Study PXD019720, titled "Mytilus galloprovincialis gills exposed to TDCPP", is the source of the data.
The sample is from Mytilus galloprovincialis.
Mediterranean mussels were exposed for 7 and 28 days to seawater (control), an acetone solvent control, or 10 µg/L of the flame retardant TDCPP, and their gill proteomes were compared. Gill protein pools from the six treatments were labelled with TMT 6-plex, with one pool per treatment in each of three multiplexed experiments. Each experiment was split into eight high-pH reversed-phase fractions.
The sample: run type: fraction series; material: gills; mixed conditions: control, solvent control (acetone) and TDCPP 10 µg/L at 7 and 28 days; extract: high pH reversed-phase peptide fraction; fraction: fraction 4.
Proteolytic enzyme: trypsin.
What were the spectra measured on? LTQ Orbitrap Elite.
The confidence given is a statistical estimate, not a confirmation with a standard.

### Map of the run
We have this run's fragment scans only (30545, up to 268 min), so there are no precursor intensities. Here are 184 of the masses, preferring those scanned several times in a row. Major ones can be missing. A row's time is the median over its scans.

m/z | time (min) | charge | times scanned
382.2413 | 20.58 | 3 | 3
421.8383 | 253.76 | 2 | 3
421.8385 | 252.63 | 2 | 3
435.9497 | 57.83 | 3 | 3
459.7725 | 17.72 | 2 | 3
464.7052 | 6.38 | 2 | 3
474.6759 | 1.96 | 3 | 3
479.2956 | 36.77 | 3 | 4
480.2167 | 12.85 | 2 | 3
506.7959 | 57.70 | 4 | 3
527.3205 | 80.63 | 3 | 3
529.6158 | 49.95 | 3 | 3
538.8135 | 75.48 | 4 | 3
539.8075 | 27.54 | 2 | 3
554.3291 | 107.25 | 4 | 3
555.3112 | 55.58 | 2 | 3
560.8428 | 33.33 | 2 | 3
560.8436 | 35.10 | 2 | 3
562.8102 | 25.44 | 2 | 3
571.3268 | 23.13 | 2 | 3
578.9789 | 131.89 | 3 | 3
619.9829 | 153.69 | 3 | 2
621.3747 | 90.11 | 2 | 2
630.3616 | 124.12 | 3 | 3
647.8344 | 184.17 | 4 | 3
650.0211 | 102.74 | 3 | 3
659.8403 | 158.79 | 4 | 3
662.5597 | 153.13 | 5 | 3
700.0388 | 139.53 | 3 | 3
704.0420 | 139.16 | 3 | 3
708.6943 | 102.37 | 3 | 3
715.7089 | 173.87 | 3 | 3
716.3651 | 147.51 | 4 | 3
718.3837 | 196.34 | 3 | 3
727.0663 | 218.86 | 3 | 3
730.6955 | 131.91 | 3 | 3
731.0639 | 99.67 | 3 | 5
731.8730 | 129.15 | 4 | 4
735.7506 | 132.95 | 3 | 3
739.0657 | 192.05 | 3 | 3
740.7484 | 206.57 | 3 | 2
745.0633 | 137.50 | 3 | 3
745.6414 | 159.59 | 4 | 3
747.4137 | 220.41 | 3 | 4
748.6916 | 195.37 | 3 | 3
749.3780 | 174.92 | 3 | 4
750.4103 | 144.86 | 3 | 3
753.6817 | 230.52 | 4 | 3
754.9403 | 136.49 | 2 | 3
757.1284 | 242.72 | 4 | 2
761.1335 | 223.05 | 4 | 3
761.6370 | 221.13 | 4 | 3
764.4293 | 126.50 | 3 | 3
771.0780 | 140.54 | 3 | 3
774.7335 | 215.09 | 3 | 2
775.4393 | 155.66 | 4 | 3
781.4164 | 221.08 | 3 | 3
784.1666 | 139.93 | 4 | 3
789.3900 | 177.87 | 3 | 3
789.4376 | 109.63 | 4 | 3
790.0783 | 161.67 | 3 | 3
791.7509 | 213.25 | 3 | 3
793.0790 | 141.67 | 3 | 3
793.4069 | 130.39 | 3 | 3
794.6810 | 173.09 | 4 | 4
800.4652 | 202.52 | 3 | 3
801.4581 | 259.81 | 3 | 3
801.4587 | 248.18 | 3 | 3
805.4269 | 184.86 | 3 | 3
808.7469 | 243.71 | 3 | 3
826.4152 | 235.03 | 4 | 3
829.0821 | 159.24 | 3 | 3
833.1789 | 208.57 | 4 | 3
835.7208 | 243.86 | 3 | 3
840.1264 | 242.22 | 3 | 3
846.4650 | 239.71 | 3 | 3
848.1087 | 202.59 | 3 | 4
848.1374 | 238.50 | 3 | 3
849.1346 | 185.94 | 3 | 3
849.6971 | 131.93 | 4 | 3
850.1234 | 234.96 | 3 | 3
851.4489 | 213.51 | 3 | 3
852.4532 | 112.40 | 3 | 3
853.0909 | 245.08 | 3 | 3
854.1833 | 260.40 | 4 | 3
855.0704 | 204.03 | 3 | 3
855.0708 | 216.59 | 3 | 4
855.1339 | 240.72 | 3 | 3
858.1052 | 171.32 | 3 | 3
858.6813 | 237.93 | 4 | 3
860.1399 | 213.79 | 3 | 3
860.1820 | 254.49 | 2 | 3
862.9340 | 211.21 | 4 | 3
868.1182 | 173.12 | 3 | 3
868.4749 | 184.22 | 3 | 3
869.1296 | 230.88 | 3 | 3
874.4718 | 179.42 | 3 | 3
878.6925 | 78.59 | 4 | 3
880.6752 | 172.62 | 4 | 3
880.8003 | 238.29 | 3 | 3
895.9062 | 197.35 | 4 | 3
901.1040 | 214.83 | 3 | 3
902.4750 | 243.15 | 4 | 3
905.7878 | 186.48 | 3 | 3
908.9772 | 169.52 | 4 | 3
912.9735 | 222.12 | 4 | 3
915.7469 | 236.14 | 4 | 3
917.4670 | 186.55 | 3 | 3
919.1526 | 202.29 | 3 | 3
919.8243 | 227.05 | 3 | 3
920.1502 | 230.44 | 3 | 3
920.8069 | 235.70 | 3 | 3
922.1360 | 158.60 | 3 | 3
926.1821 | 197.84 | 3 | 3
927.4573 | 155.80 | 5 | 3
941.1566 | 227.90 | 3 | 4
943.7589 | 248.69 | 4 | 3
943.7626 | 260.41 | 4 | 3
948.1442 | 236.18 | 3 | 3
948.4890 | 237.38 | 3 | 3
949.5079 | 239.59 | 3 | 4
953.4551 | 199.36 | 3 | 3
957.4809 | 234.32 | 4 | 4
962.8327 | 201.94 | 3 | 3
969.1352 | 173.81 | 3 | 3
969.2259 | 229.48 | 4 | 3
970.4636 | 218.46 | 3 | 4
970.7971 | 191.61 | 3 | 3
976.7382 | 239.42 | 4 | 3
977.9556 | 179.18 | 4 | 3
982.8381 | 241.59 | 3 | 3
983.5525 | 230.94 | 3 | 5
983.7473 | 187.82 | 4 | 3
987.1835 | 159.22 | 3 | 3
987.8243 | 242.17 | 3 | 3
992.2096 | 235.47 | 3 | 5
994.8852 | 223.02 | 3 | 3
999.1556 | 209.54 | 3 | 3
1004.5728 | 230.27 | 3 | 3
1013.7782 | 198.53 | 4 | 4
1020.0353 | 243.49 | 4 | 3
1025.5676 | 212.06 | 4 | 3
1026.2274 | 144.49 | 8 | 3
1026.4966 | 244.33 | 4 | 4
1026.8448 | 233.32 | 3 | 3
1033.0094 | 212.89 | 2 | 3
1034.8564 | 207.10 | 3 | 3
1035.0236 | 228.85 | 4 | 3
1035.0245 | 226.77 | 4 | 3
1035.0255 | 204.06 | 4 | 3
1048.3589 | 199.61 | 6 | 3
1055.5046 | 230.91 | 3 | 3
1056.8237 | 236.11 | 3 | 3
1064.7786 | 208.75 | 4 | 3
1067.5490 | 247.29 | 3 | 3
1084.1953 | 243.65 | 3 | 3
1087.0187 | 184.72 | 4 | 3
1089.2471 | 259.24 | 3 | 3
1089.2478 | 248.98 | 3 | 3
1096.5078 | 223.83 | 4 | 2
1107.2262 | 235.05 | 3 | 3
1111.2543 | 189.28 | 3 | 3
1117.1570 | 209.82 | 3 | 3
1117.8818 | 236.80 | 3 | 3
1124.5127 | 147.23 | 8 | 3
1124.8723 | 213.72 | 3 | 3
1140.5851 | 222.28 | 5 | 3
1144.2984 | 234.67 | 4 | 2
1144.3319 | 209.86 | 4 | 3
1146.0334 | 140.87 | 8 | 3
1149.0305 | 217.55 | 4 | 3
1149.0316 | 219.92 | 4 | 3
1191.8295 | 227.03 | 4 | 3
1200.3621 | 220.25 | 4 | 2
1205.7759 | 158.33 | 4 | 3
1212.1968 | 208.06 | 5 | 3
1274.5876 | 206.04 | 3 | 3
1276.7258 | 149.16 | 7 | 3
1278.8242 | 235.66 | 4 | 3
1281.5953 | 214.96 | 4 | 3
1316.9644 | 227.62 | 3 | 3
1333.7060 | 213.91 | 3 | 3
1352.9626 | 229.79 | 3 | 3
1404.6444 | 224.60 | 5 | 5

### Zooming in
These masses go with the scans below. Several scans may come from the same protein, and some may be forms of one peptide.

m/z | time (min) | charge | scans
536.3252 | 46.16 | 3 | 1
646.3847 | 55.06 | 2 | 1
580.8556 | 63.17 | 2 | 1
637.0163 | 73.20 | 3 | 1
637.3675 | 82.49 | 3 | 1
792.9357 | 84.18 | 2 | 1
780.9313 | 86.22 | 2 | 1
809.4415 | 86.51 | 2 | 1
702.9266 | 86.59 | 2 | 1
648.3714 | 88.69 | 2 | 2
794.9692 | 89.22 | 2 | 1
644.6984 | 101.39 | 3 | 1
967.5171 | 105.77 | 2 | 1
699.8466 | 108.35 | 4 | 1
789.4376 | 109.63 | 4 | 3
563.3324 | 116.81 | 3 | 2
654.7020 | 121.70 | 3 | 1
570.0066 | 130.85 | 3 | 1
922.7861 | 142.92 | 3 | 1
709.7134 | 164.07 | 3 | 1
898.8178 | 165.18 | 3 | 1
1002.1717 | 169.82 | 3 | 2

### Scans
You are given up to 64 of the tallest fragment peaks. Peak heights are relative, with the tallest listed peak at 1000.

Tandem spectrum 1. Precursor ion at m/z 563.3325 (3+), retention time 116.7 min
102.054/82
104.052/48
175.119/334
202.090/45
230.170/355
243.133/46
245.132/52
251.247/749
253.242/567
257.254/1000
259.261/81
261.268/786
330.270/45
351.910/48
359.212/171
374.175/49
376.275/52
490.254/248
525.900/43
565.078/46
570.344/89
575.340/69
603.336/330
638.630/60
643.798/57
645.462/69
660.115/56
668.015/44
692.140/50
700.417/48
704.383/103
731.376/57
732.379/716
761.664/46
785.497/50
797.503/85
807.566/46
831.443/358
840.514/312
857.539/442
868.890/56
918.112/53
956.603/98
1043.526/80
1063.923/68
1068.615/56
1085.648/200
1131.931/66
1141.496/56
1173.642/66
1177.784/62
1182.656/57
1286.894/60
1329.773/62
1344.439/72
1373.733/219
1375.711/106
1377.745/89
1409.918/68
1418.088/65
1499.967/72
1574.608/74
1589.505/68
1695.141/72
Peptide candidates:
#1 (+229.16)-EMLEVPDK(+229.16)IR	0.99
Labelled peaks: immonium E 102.05, immonium M 104.05, y1 175.12, tag ion 230.17, b1 359.21, int. MLE 374.18, b2 490.25, int. PDK(+229.16) 570.34, a3 575.34, b3 603.34, y3 645.46, a4 704.38, b4 732.38, b5 831.44, y5-NH3 840.51, y5 857.54, y6 956.60, b7 1043.53, y7-NH3 1068.62, y7 1085.65, y9 1329.77

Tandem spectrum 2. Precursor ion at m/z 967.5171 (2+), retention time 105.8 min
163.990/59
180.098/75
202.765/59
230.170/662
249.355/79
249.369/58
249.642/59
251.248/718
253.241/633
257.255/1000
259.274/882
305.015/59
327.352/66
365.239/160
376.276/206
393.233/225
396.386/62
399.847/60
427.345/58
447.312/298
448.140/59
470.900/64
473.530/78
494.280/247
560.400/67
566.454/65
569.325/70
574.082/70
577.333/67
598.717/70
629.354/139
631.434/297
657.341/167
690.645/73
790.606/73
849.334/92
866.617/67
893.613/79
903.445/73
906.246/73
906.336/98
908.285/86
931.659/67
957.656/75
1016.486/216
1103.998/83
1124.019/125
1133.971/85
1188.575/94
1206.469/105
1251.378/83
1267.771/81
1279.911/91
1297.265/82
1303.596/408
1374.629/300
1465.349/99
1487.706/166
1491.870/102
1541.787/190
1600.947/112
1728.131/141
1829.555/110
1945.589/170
Peptide candidates:
#1 (+229.16)-YTYGSTNTADAIAK(+229.16)	0.99
Labelled peaks: tag ion 230.17, a1 365.24, y1 376.28, b1 393.23, y2 447.31, b2 494.28, y3 560.40, a3 629.35, y4 631.43, b3 657.34, b7 1016.49, b9 1188.58, b10 1303.60, b11 1374.63, b12 1487.71, y13 1541.79

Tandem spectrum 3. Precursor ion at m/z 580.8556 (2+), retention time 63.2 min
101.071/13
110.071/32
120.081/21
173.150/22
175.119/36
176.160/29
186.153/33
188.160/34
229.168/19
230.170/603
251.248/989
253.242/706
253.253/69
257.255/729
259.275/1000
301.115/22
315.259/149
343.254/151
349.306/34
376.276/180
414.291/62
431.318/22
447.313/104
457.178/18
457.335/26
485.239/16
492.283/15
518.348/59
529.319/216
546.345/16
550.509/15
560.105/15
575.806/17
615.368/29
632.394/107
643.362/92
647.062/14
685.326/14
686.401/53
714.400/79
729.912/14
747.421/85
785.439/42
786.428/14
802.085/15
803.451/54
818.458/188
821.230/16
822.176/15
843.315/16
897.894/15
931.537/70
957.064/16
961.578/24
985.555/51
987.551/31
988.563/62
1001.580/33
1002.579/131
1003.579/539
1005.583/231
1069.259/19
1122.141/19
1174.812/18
Peptide candidates:
#1 (+229.16)-LADNAAK(+229.16)	0.99
Labelled peaks: tag ion 230.17, int. ADN 301.12, a1 315.26, b1 343.25, y1 376.28, b2 414.29, y2 447.31, y3 518.35, b3 529.32, y4-NH3 615.37, y4 632.39, b4 643.36, a5 686.40, b5 714.40, y5 747.42, b6 785.44, y6 818.46

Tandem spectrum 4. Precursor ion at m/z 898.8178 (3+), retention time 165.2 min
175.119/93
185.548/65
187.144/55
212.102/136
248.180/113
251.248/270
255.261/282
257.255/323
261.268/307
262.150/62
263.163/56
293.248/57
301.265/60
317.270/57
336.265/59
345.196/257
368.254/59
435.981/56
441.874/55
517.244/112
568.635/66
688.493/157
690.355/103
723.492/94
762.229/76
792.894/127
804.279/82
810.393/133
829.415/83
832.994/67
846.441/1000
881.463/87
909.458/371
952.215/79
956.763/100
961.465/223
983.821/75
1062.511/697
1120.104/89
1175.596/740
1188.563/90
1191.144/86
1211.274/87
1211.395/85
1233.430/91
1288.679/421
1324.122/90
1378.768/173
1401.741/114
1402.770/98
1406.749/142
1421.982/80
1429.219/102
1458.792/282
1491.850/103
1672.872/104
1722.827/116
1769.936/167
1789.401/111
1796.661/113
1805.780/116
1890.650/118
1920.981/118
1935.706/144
Peptide candidates:
#1 (+229.16)-N(+0.98)GDRPGVPNVGIIITDGVSNINSR	0.90
Labelled peaks: y1 175.12, int. PN 212.10, y2 262.15, b1 345.20, b3 517.24, y6 690.36, b6-NH3 810.39, y8-NH3 829.42, y8 846.44, b7-NH3 909.46, y9 961.47, y10 1062.51, y11 1175.60, y12 1288.68, a12 1378.77, b12 1406.75, y14 1458.79

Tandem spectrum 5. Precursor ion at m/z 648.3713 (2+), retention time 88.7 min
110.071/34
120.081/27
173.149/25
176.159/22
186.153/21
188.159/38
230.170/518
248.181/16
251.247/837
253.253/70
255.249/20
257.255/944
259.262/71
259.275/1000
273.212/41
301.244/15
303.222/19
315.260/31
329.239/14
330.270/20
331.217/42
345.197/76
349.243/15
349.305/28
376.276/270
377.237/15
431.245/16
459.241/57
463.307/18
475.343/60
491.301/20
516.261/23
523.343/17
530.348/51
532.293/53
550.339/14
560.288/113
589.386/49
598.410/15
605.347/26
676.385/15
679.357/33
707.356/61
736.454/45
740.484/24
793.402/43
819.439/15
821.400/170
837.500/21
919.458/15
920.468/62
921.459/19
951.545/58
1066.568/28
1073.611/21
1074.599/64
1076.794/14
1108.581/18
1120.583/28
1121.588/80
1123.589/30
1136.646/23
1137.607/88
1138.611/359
Peptide candidates:
#1 (+229.16)-DNTFNVK(+229.16)	0.90
Labelled peaks: immonium F 120.08, tag ion 230.17, b1 345.20, y1 376.28, a2 431.25, b2 459.24, y2 475.34, a3 532.29, b3 560.29, y3 589.39, a4 679.36, b4 707.36, y4 736.45, a5 793.40, b5 821.40, y5 837.50, b6 920.47, y6 951.55

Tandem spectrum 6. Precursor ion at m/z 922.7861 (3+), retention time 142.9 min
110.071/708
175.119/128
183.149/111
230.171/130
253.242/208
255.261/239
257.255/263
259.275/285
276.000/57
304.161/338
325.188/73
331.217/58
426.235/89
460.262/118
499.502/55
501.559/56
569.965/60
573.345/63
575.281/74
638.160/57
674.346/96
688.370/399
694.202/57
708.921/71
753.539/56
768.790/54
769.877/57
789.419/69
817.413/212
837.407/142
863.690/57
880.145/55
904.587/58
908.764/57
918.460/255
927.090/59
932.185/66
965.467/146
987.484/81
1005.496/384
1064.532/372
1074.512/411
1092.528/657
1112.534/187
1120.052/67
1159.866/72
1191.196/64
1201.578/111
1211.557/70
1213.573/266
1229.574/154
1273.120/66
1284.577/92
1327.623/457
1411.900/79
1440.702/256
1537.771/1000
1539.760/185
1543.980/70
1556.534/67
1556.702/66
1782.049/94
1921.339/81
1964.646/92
Peptide candidates:
#1 (+229.16)-TELDETSSHPLNTFQYVVGDER	0.99
Labelled peaks: immonium H 110.07, y1 175.12, tag ion 230.17, y2 304.16, int. PLN 325.19, b1 331.22, int. PLNT 426.24, b2 460.26, b3 573.35, y5 575.28, y6 674.35, b4 688.37, a5 789.42, b5 817.41, y7 837.41, b6 918.46, y8 965.47, b7-H2O 987.48, b7 1005.50, a8 1064.53, b8-H2O 1074.51, b8 1092.53, y9 1112.53, b9-H2O 1211.56, y10 1213.57, b9 1229.57, y11 1327.62, y12 1440.70, y13 1537.77

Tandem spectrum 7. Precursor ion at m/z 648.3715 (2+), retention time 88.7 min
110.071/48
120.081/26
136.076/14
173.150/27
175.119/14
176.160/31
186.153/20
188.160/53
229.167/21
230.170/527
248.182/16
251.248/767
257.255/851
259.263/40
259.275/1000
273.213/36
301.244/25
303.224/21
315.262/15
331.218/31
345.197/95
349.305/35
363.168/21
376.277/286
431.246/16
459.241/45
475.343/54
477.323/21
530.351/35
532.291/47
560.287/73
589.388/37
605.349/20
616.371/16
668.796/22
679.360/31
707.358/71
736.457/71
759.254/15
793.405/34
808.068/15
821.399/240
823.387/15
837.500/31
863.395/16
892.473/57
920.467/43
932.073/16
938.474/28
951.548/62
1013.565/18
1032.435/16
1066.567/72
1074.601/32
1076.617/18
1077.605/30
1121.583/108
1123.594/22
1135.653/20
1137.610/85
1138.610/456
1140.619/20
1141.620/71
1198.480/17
The same precursor as scan 5 and at about the same time. Shared peaks include that scan's b5, b6, y1, y2, y3, y4, y5 and y6.
Peptide candidates:
#1 (+229.16)-DNTFNVK(+229.16)	0.90
Labelled peaks: immonium F 120.08, tag ion 230.17, b1 345.20, y1 376.28, a2 431.25, b2 459.24, y2 475.34, a3 532.29, b3 560.29, y3 589.39, a4 679.36, b4 707.36, y4 736.46, a5 793.41, b5 821.40, y5 837.50, a6 892.47, b6 920.47, y6 951.55

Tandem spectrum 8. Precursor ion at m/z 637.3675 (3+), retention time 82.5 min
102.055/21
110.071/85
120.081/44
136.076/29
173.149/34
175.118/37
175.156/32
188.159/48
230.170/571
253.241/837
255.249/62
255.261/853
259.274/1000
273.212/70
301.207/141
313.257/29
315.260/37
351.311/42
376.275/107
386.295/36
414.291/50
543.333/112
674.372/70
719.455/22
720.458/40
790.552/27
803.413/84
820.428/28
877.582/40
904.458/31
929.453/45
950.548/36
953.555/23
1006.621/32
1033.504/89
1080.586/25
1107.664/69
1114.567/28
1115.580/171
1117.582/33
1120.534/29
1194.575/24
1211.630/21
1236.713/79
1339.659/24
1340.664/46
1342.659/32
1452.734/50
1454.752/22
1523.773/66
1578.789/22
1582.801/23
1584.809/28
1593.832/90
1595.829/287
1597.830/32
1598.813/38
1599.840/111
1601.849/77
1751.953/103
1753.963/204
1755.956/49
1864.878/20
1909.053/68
Peptide candidates:
#1 (+229.16)-AIEMETESGK(+229.16)K(+229.16)	0.99
Labelled peaks: immonium E 102.06, tag ion 230.17, a1 273.21, b1 301.21, y1 376.28, a2 386.30, b2 414.29, b3 543.33, b4 674.37, y3 790.55, b5 803.41, y4 877.58, b6 904.46, y5 1006.62, b7 1033.50, y6 1107.66, b8 1120.53, y7 1236.71

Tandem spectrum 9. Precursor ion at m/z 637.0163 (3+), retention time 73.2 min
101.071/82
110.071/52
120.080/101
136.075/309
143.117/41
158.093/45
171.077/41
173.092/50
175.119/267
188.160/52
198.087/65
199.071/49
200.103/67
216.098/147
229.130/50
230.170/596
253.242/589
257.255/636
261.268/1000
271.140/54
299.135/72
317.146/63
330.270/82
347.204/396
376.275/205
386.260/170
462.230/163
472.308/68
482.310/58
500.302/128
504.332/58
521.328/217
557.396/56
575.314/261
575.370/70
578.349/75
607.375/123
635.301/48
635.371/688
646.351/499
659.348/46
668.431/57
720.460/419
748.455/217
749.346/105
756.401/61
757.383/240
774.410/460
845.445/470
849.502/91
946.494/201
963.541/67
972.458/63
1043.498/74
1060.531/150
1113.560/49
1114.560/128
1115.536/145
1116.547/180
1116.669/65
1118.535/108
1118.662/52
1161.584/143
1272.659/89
Peptide candidates:
#1 YK(+229.16)GGITNTAQAIDTAR	0.99
Labelled peaks: immonium Q 101.07, immonium Y 136.08, y1-NH3 158.09, int. TA 173.09, y1 175.12, int. TN-H2O 198.09, int. AQ 200.10, int. TN 216.10, y2-NH3 229.13, tag ion 230.17, int. AQA 271.14, int. TNT-H2O 299.14, int. TNT 317.15, y3 347.20, y4 462.23, int. K(+229.16)GG 472.31, b2 521.33, y5 575.31, b3 578.35, a4 607.38, b4 635.37, y6 646.35, b11-NH3^2 659.35, a5 720.46, b5 748.46, y7-H2O 756.40, y7-NH3 757.38, y7 774.41, y8 845.45, b6 849.50, y9 946.49, b7 963.54, y10 1060.53, y11 1161.58

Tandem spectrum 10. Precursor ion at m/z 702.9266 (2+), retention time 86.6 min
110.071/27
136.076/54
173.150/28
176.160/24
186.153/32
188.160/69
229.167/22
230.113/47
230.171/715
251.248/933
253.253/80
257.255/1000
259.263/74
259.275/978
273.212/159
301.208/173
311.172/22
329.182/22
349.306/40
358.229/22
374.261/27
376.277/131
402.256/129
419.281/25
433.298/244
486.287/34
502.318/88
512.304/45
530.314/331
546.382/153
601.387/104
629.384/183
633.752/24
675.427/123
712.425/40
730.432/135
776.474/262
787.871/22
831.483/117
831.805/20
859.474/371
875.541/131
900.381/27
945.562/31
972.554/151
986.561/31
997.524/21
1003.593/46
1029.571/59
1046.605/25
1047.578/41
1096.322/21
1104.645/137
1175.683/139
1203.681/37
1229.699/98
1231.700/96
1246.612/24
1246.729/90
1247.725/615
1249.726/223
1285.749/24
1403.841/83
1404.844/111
Peptide candidates:
#1 (+229.16)-ATQVTEIGK(+229.16)	0.99
Labelled peaks: tag ion 230.17, a1 273.21, b1 301.21, int. TQV-H2O 311.17, int. TQV 329.18, a2 374.26, y1 376.28, b2 402.26, y2 433.30, a3 502.32, b3-H2O 512.30, b3 530.31, y3 546.38, a4 601.39, b4 629.38, y4 675.43, b5-H2O 712.43, b5 730.43, y5 776.47, a6 831.48, b6 859.47, y6 875.54, b7 972.55, y7 1003.59, b8 1029.57, y8 1104.65, precursor 1404.84

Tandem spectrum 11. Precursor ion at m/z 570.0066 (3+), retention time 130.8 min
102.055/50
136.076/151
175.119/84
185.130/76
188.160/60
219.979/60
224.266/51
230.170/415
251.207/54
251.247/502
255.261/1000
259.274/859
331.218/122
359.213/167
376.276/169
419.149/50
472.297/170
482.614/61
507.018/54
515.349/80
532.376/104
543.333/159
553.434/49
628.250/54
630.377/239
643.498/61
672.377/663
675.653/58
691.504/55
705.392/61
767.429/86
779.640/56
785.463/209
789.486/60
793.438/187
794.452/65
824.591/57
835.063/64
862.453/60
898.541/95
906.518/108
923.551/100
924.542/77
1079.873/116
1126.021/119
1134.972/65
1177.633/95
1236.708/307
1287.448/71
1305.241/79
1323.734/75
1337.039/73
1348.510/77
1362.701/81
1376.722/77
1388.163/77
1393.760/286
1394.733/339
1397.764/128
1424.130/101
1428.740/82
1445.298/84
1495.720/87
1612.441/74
Peptide candidates:
#1 (+229.16)-EIAEILYDRK(+229.16)	0.99
Labelled peaks: immonium E 102.06, immonium Y 136.08, tag ion 230.17, a1 331.22, b1 359.21, y1 376.28, b2 472.30, y2 532.38, b3 543.33, y3-NH3 630.38, b4 672.38, b5 785.46, y4-NH3 793.44, b6 898.54, y5-NH3 906.52, y5 923.55, y8 1236.71

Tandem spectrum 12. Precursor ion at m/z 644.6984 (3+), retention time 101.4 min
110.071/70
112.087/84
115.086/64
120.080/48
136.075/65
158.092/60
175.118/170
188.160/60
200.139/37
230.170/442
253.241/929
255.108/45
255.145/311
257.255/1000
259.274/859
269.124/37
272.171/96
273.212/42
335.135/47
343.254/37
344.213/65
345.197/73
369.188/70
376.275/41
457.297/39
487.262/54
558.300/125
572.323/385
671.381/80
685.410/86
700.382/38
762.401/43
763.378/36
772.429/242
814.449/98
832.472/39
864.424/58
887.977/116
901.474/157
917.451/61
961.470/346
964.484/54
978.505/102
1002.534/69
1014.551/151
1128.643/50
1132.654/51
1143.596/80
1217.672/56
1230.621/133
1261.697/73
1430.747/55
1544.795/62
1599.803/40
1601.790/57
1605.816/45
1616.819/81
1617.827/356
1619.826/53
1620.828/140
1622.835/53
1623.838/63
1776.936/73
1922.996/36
Peptide candidates:
#1 (+229.16)-DK(+229.16)SELETIATNPR	0.99
Labelled peaks: immonium R-NH3 112.09, y1-NH3 158.09, y1 175.12, tag ion 230.17, y2-NH3 255.15, y2 272.17, b1 345.20, y3-NH3 369.19, y4 487.26, y5 558.30, b6-NH3^2 572.32, y6 671.38, y7 772.43, y8 901.47, y9 1014.55, y10 1143.60, y11 1230.62, b7 1261.70

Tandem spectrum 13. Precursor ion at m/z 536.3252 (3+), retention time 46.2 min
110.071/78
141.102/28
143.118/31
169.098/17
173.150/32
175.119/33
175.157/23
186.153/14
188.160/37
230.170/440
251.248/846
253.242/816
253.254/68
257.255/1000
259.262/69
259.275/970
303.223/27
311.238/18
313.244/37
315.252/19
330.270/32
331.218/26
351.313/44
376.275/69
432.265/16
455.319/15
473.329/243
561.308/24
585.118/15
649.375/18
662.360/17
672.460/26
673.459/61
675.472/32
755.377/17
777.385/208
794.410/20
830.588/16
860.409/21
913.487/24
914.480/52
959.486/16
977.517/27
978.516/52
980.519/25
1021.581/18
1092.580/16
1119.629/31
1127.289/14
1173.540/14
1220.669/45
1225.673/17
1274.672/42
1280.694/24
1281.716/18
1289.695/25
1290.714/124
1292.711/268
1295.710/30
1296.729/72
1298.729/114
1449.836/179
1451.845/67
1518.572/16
Peptide candidates:
#1 (+229.16)-TTETDK(+229.16)PK(+229.16)	0.90
Labelled peaks: tag ion 230.17, a1 303.22, b1 331.22, y1 376.28, b2 432.27, y2-H2O 455.32, y2 473.33, b3 561.31, b4 662.36, b5 777.39, y3 830.59

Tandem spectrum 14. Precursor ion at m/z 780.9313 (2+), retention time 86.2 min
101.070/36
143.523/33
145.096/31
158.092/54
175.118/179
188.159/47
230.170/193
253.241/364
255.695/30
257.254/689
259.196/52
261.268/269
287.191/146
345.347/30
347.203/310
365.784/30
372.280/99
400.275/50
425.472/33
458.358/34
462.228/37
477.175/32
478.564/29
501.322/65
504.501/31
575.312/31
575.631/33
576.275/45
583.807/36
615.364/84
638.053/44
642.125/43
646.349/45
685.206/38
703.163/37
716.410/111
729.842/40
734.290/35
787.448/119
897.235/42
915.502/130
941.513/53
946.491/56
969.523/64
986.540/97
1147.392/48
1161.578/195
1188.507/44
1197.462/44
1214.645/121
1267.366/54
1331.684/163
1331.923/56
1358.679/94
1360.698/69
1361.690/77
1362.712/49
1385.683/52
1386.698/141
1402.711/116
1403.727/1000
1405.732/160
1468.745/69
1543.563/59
Relative to scan 9, the neutral mass is about 348.18 Da lighter. Shared peaks include scan 9's y1, y3, y4, y5, y6, y9 and y11. Moved by the same mass: scan 9's b4 to 287.19 (b1 here), b5 to 400.28 (b2 here), b6 to 501.32 (b3 here), b7 to 615.36 (b4 here).
Peptide candidates:
#1 (+229.16)-GITNTAQAIDTAR	0.99
Labelled peaks: immonium Q 101.07, y1-NH3 158.09, y1 175.12, tag ion 230.17, a1 259.20, b1 287.19, y3 347.20, a2 372.28, b2 400.28, y4 462.23, b3 501.32, y5 575.31, b4 615.36, y6 646.35, b5 716.41, b6 787.45, b7 915.50, y9 946.49, b8-NH3 969.52, b8 986.54, y11 1161.58, b10 1214.65

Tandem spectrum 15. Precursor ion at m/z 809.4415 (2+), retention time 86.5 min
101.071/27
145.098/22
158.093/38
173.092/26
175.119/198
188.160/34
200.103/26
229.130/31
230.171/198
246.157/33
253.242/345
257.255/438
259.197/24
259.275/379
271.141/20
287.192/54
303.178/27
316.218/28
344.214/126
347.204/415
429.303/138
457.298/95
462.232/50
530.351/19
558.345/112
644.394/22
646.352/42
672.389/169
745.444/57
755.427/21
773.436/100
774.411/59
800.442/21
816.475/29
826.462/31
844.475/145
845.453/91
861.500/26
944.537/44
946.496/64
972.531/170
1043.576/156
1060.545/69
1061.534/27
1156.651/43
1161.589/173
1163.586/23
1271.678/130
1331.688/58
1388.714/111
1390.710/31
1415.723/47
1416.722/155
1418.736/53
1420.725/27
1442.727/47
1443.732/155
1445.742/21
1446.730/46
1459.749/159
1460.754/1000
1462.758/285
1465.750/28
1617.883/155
Relative to scan 14, this peptide measures about 57.02 Da heavier. Recurring here: that scan's b1, y1, y3, y4, y6, y9 and y11. Shifted by that mass: scan 14's b2 to 457.30 (b3 here), b3 to 558.35 (b4 here), b4 to 672.39 (b5 here), b5 to 773.44 (b6 here), b6 to 844.48 (b7 here).
Peptide candidates:
#1 (+229.16)-GGITNTAQAIDTAR	0.99
Labelled peaks: immonium Q 101.07, int. TA-CO 145.10, y1-NH3 158.09, int. TA 173.09, y1 175.12, int. AQ 200.10, y2-NH3 229.13, tag ion 230.17, y2 246.16, a1 259.20, int. AQA 271.14, b1 287.19, a2 316.22, b2 344.21, y3 347.20, a3 429.30, b3 457.30, y4 462.23, a4 530.35, b4 558.35, a5 644.39, y6 646.35, b5 672.39, a6 745.44, b6-H2O 755.43, b6 773.44, y7 774.41, precursor-H2O^2 800.44, a7 816.48, b7-H2O 826.46, b7 844.48, y8 845.45, a8 944.54, y9 946.50, b8 972.53, b9 1043.58, y10 1060.55, b10 1156.65, y11 1161.59, b11 1271.68, y13 1331.69, precursor 1617.88

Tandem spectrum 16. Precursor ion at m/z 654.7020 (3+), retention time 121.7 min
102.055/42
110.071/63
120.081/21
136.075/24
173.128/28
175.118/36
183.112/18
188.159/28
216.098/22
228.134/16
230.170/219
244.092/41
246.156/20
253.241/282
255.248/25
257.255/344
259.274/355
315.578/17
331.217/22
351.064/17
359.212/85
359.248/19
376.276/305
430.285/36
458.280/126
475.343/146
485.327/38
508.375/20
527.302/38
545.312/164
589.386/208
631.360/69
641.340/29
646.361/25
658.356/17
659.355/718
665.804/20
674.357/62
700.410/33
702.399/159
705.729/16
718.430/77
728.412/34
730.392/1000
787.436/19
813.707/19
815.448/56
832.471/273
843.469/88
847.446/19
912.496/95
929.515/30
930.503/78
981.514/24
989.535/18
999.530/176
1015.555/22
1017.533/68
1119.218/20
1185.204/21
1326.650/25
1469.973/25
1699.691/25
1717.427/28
Peptide candidates:
#1 (+229.16)-EVSNAISSINENVK(+229.16)	0.99
Labelled peaks: immonium E 102.06, int. NE-CO 216.10, int. IN 228.13, tag ion 230.17, int. NE 244.09, a1 331.22, b1 359.21, y1-NH3 359.25, y1 376.28, a2 430.29, b2 458.28, y2 475.34, b3-H2O 527.30, b3 545.31, y3 589.39, a4 631.36, b4-H2O 641.34, b4 659.36, a5 702.40, y4 718.43, b5 730.39, y5-NH3 815.45, y5 832.47, b6 843.47, b7-H2O 912.50, b7 930.50, b8-H2O 999.53, y7-NH3 1015.56, b8 1017.53

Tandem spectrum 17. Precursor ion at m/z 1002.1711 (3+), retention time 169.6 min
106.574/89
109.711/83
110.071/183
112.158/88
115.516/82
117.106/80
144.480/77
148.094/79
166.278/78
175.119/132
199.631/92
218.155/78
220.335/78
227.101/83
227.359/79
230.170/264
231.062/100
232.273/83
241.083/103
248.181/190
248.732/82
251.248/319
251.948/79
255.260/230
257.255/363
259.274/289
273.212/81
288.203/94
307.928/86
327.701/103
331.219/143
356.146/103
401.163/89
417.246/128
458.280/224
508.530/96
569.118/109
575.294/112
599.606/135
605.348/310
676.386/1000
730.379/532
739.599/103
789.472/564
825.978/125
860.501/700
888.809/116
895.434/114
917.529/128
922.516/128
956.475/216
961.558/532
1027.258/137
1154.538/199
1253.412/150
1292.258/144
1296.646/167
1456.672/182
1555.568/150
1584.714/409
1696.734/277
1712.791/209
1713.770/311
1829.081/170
Peptide candidates:
#1 (+229.16)-EVFAIATPPHQENSFNVQSFDELR	0.90
Labelled peaks: immonium H 110.07, y1 175.12, tag ion 230.17, y2 288.20, a1 331.22, y3 417.25, b2 458.28, b3 605.35, b4 676.39, b5 789.47, b6 860.50, b7 961.56, y13 1584.71, y14 1712.79

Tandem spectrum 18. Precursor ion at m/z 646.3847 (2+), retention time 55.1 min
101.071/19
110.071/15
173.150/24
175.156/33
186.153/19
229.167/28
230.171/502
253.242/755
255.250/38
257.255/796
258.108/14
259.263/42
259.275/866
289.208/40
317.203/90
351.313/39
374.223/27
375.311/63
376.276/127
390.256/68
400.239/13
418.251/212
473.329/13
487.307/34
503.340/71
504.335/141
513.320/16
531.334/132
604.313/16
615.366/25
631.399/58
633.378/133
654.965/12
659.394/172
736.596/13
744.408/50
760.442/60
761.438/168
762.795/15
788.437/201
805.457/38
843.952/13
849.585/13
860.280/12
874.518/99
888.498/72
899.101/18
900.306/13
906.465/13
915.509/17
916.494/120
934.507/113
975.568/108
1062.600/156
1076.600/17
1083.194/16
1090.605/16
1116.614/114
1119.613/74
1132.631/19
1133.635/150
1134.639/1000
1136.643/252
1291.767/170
Peptide candidates:
#1 (+229.16)-STLQEQK(+229.16)	0.99
Labelled peaks: immonium Q 101.07, tag ion 230.17, a1 289.21, b1 317.20, y1 376.28, a2 390.26, b2-H2O 400.24, b2 418.25, y2-NH3 487.31, a3 503.34, y2 504.34, b3-H2O 513.32, b3 531.33, y3-H2O 615.37, a4 631.40, y3 633.38, b4 659.39, y4-NH3 744.41, a5 760.44, y4 761.44, b5 788.44, y5 874.52, a6 888.50, b6 916.49, y6 975.57, precursor 1291.77

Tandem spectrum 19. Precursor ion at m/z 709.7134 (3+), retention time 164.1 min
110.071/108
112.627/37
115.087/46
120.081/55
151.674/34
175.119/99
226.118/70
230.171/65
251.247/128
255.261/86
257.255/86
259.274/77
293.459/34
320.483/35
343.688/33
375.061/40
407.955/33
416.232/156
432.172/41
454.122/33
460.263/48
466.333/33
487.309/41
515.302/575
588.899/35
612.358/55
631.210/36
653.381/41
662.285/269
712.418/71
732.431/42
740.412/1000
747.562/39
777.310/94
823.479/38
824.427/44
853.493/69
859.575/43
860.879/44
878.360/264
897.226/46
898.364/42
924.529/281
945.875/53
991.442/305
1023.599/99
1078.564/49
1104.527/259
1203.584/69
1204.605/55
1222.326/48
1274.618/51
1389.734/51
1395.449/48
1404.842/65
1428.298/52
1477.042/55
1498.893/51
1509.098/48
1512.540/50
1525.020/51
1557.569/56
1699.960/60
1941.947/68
Peptide candidates:
#1 (+229.16)-ADVPQIAVIITDGNSNDR	0.99
Labelled peaks: y1 175.12, int. PQ 226.12, tag ion 230.17, b2 416.23, a3 487.31, b3 515.30, b4 612.36, y6 662.29, a5 712.42, b5 740.41, y7 777.31, b6 853.49, y8 878.36, b7 924.53, y9 991.44, b8 1023.60, y10 1104.53, y11 1203.58, y12 1274.62

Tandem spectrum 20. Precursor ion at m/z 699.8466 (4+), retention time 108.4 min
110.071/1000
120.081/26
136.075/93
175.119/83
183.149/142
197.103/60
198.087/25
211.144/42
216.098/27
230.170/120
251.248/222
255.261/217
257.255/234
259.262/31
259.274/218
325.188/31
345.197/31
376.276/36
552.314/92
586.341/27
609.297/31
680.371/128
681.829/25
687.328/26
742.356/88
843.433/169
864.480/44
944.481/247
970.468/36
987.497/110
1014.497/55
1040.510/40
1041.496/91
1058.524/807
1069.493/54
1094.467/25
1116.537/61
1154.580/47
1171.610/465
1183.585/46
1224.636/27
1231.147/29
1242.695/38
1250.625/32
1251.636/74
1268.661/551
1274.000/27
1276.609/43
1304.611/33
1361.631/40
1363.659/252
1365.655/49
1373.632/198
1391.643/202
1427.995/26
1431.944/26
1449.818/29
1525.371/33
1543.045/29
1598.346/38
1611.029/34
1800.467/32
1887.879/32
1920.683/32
Peptide candidates:
#1 (+229.16)-DREELDETSSHPLNTYQYLTR	0.99
Labelled peaks: immonium H 110.07, immonium Y 136.08, y1 175.12, int. PL-CO 183.15, int. NT-H2O 198.09, int. PL 211.14, int. NT 216.10, tag ion 230.17, int. PLN 325.19, b1 345.20, y4 552.31, b8^2 609.30, y5 680.37, b10-H2O^2 687.33, b4-NH3 742.36, y6 843.43, y7 944.48, b6-NH3 970.47, b6 987.50, y8-H2O 1040.51, y8-NH3 1041.50, y8 1058.52, b7 1116.54, y9-NH3 1154.58, y9 1171.61, y10-NH3 1251.64, y10 1268.66, b9 1304.61, a10 1363.66, b10-H2O 1373.63, b10 1391.64

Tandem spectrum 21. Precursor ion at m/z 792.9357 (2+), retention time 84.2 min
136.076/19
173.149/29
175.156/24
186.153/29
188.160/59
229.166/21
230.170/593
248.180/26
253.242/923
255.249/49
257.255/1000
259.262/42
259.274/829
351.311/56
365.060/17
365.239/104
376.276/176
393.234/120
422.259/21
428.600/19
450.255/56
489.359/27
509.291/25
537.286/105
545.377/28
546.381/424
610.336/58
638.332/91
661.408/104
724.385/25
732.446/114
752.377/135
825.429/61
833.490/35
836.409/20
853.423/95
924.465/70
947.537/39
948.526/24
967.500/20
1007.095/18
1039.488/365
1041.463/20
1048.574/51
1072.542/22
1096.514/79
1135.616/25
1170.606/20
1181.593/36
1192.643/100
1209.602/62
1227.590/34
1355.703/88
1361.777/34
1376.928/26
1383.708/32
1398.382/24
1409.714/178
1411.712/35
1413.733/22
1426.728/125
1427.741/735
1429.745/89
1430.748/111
Peptide candidates:
#1 (+229.16)-YGSTNTADGLK(+229.16)	0.99
Labelled peaks: immonium Y 136.08, tag ion 230.17, a1 365.24, y1 376.28, b1 393.23, a2 422.26, b2 450.26, y2 489.36, a3 509.29, b3 537.29, y3 546.38, a4 610.34, b4 638.33, y4 661.41, a5 724.39, y5 732.45, b5 752.38, a6 825.43, y6 833.49, b6 853.42, b7 924.47, y7 947.54, b8 1039.49, y8 1048.57, b9 1096.51, y9 1135.62, a10 1181.59, y10 1192.64, b10 1209.60

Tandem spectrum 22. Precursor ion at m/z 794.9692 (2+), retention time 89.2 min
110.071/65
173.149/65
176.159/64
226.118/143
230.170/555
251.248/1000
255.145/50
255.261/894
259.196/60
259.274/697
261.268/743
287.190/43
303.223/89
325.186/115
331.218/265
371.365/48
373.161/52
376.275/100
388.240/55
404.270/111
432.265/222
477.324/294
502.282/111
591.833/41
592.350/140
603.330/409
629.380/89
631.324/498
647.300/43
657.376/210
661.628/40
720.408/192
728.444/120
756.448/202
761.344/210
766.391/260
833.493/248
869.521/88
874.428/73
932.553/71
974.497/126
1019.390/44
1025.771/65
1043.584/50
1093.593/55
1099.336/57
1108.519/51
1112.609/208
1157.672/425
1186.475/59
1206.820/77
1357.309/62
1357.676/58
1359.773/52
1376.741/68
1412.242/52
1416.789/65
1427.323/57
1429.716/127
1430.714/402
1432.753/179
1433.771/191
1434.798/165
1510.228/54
Peptide candidates:
#1 (+229.16)-TTPQVIQDTK(+229.16)	0.99
Labelled peaks: tag ion 230.17, a1 303.22, int. PQV 325.19, b1 331.22, y1 376.28, a2 404.27, b2 432.27, y2 477.32, y3 592.35, a4 629.38, b4 657.38, y4 720.41, b5 756.45, y5 833.49, b6 869.52, y6 932.55, y7-NH3 1043.58, b8 1112.61, y8 1157.67

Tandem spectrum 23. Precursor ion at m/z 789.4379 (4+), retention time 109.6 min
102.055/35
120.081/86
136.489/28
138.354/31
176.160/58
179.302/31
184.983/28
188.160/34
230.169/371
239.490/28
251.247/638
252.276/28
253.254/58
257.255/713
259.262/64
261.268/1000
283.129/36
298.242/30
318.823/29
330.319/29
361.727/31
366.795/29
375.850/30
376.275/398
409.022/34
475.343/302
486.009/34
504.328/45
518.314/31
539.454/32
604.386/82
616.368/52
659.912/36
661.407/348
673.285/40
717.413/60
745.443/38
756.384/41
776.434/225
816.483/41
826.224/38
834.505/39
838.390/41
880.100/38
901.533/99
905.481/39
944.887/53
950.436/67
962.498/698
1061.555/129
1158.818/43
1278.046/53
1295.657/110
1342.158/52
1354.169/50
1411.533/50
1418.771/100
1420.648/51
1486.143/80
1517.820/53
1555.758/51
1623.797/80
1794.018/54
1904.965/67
Peptide candidates:
#1 (+229.16)-SLK(+229.16)DEGSK(+229.16)PTESFVGEDGEVK(+229.16)	0.90
Labelled peaks: immonium E 102.06, immonium F 120.08, tag ion 230.17, y1 376.28, y2 475.34, y3 604.39, y4 661.41, y5 776.43, y6 905.48, y7 962.50, y10 1295.66

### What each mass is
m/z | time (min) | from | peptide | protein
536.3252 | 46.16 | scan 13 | (+229.16)-TTETDK(+229.16)PK(+229.16) | Probable glutamine--tRNA ligase (A0A8B6FWA8)
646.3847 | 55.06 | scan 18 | (+229.16)-STLQEQK(+229.16) | Coatomer subunit alpha (A0A8B6EAM9)
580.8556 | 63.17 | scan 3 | (+229.16)-LADNAAK(+229.16) | Ornithine aminotransferase (A0A8B6GMH2)
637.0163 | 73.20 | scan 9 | YK(+229.16)GGITNTAQAIDTAR | Collagen, type VI, alpha (A0A8B6H779)
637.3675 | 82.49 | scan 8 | (+229.16)-AIEMETESGK(+229.16)K(+229.16) | Uncharacterized protein (A0A8B6EYP9)
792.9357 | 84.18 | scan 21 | (+229.16)-YGSTNTADGLK(+229.16) | Collagen, type VI, alpha (A0A8B6H779)
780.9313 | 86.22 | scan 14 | (+229.16)-GITNTAQAIDTAR | Collagen, type VI, alpha (A0A8B6H779)
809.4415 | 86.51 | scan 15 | (+229.16)-GGITNTAQAIDTAR | Collagen, type VI, alpha (A0A8B6H779)
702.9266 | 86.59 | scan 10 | (+229.16)-ATQVTEIGK(+229.16) | Coatomer subunit alpha (A0A8B6EAM9)
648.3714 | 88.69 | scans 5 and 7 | (+229.16)-DNTFNVK(+229.16) | Collagen, type VI, alpha (A0A8B6H779)
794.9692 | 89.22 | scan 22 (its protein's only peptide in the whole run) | (+229.16)-TTPQVIQDTK(+229.16) | Uncharacterized protein (A0A8B6DMB9) (rests on one peptide)
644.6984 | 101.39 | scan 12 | (+229.16)-DK(+229.16)SELETIATNPR | Collagen, type VI, alpha (A0A8B6H779)
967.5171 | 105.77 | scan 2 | (+229.16)-YTYGSTNTADAIAK(+229.16) | Collagen, type VI, alpha (A0A8B6H779)
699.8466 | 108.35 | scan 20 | (+229.16)-DREELDETSSHPLNTYQYLTR | Collagen, type VI, alpha (A0A8B6H779)
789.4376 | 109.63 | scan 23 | (+229.16)-SLK(+229.16)DEGSK(+229.16)PTESFVGEDGEVK(+229.16) | Probable glutamine--tRNA ligase (A0A8B6FWA8)
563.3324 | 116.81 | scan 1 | (+229.16)-EMLEVPDK(+229.16)IR | Collagen, type VI, alpha (A0A8B6H779)
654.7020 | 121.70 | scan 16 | (+229.16)-EVSNAISSINENVK(+229.16) | Collagen, type VI, alpha (A0A8B6H779)
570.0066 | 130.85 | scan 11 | (+229.16)-EIAEILYDRK(+229.16) | Shell nacre collagen-like protein 1 (A0A0K0PUP6)
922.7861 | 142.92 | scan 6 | (+229.16)-TELDETSSHPLNTFQYVVGDER | Collagen, type VI, alpha (A0A8B6H779)
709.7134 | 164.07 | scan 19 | (+229.16)-ADVPQIAVIITDGNSNDR | Shell nacre collagen-like protein 1 (A0A0K0PUP6)
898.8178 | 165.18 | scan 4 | (+229.16)-N(+0.98)GDRPGVPNVGIIITDGVSNINSR | Collagen, type VI, alpha (A0A8B6H779)
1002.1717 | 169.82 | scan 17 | (+229.16)-EVFAIATPPHQENSFNVQSFDELR | Collagen, type VI, alpha (A0A8B6H779)

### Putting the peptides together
- Scans 1, 2, 4, 5, 6, 7, 9, 12, 14, 15, 16, 17, 20 and 21: 13 peptides of Collagen, type VI, alpha (MGAL_10B022863, A0A8B6H779). These scans cover residues 1705-1718, 1786-1798, 1948-1961, 1970-1993, 2149-2159, 2436-2445, 2764-2779, 2835-2855, 4141-4162, 4352-4375 and 4566-4572 of its 6443 residues.
- Scans 10 and 18: 2 peptides of Coatomer subunit alpha (MGAL_10B085042, A0A8B6EAM9). These scans cover residues 1077-1083 and 1204-1212 of its 1225 residues.
- Scans 11 and 19: 2 peptides of Shell nacre collagen-like protein 1 (A0A0K0PUP6). These scans cover residues 101-110 and 144-161 of its 180 residues.
- Scans 13 and 23: 2 peptides of Probable glutamine--tRNA ligase (MGAL_10B092239B, A0A8B6FWA8). These scans cover residues 215-235 and 744-751 of its 851 residues.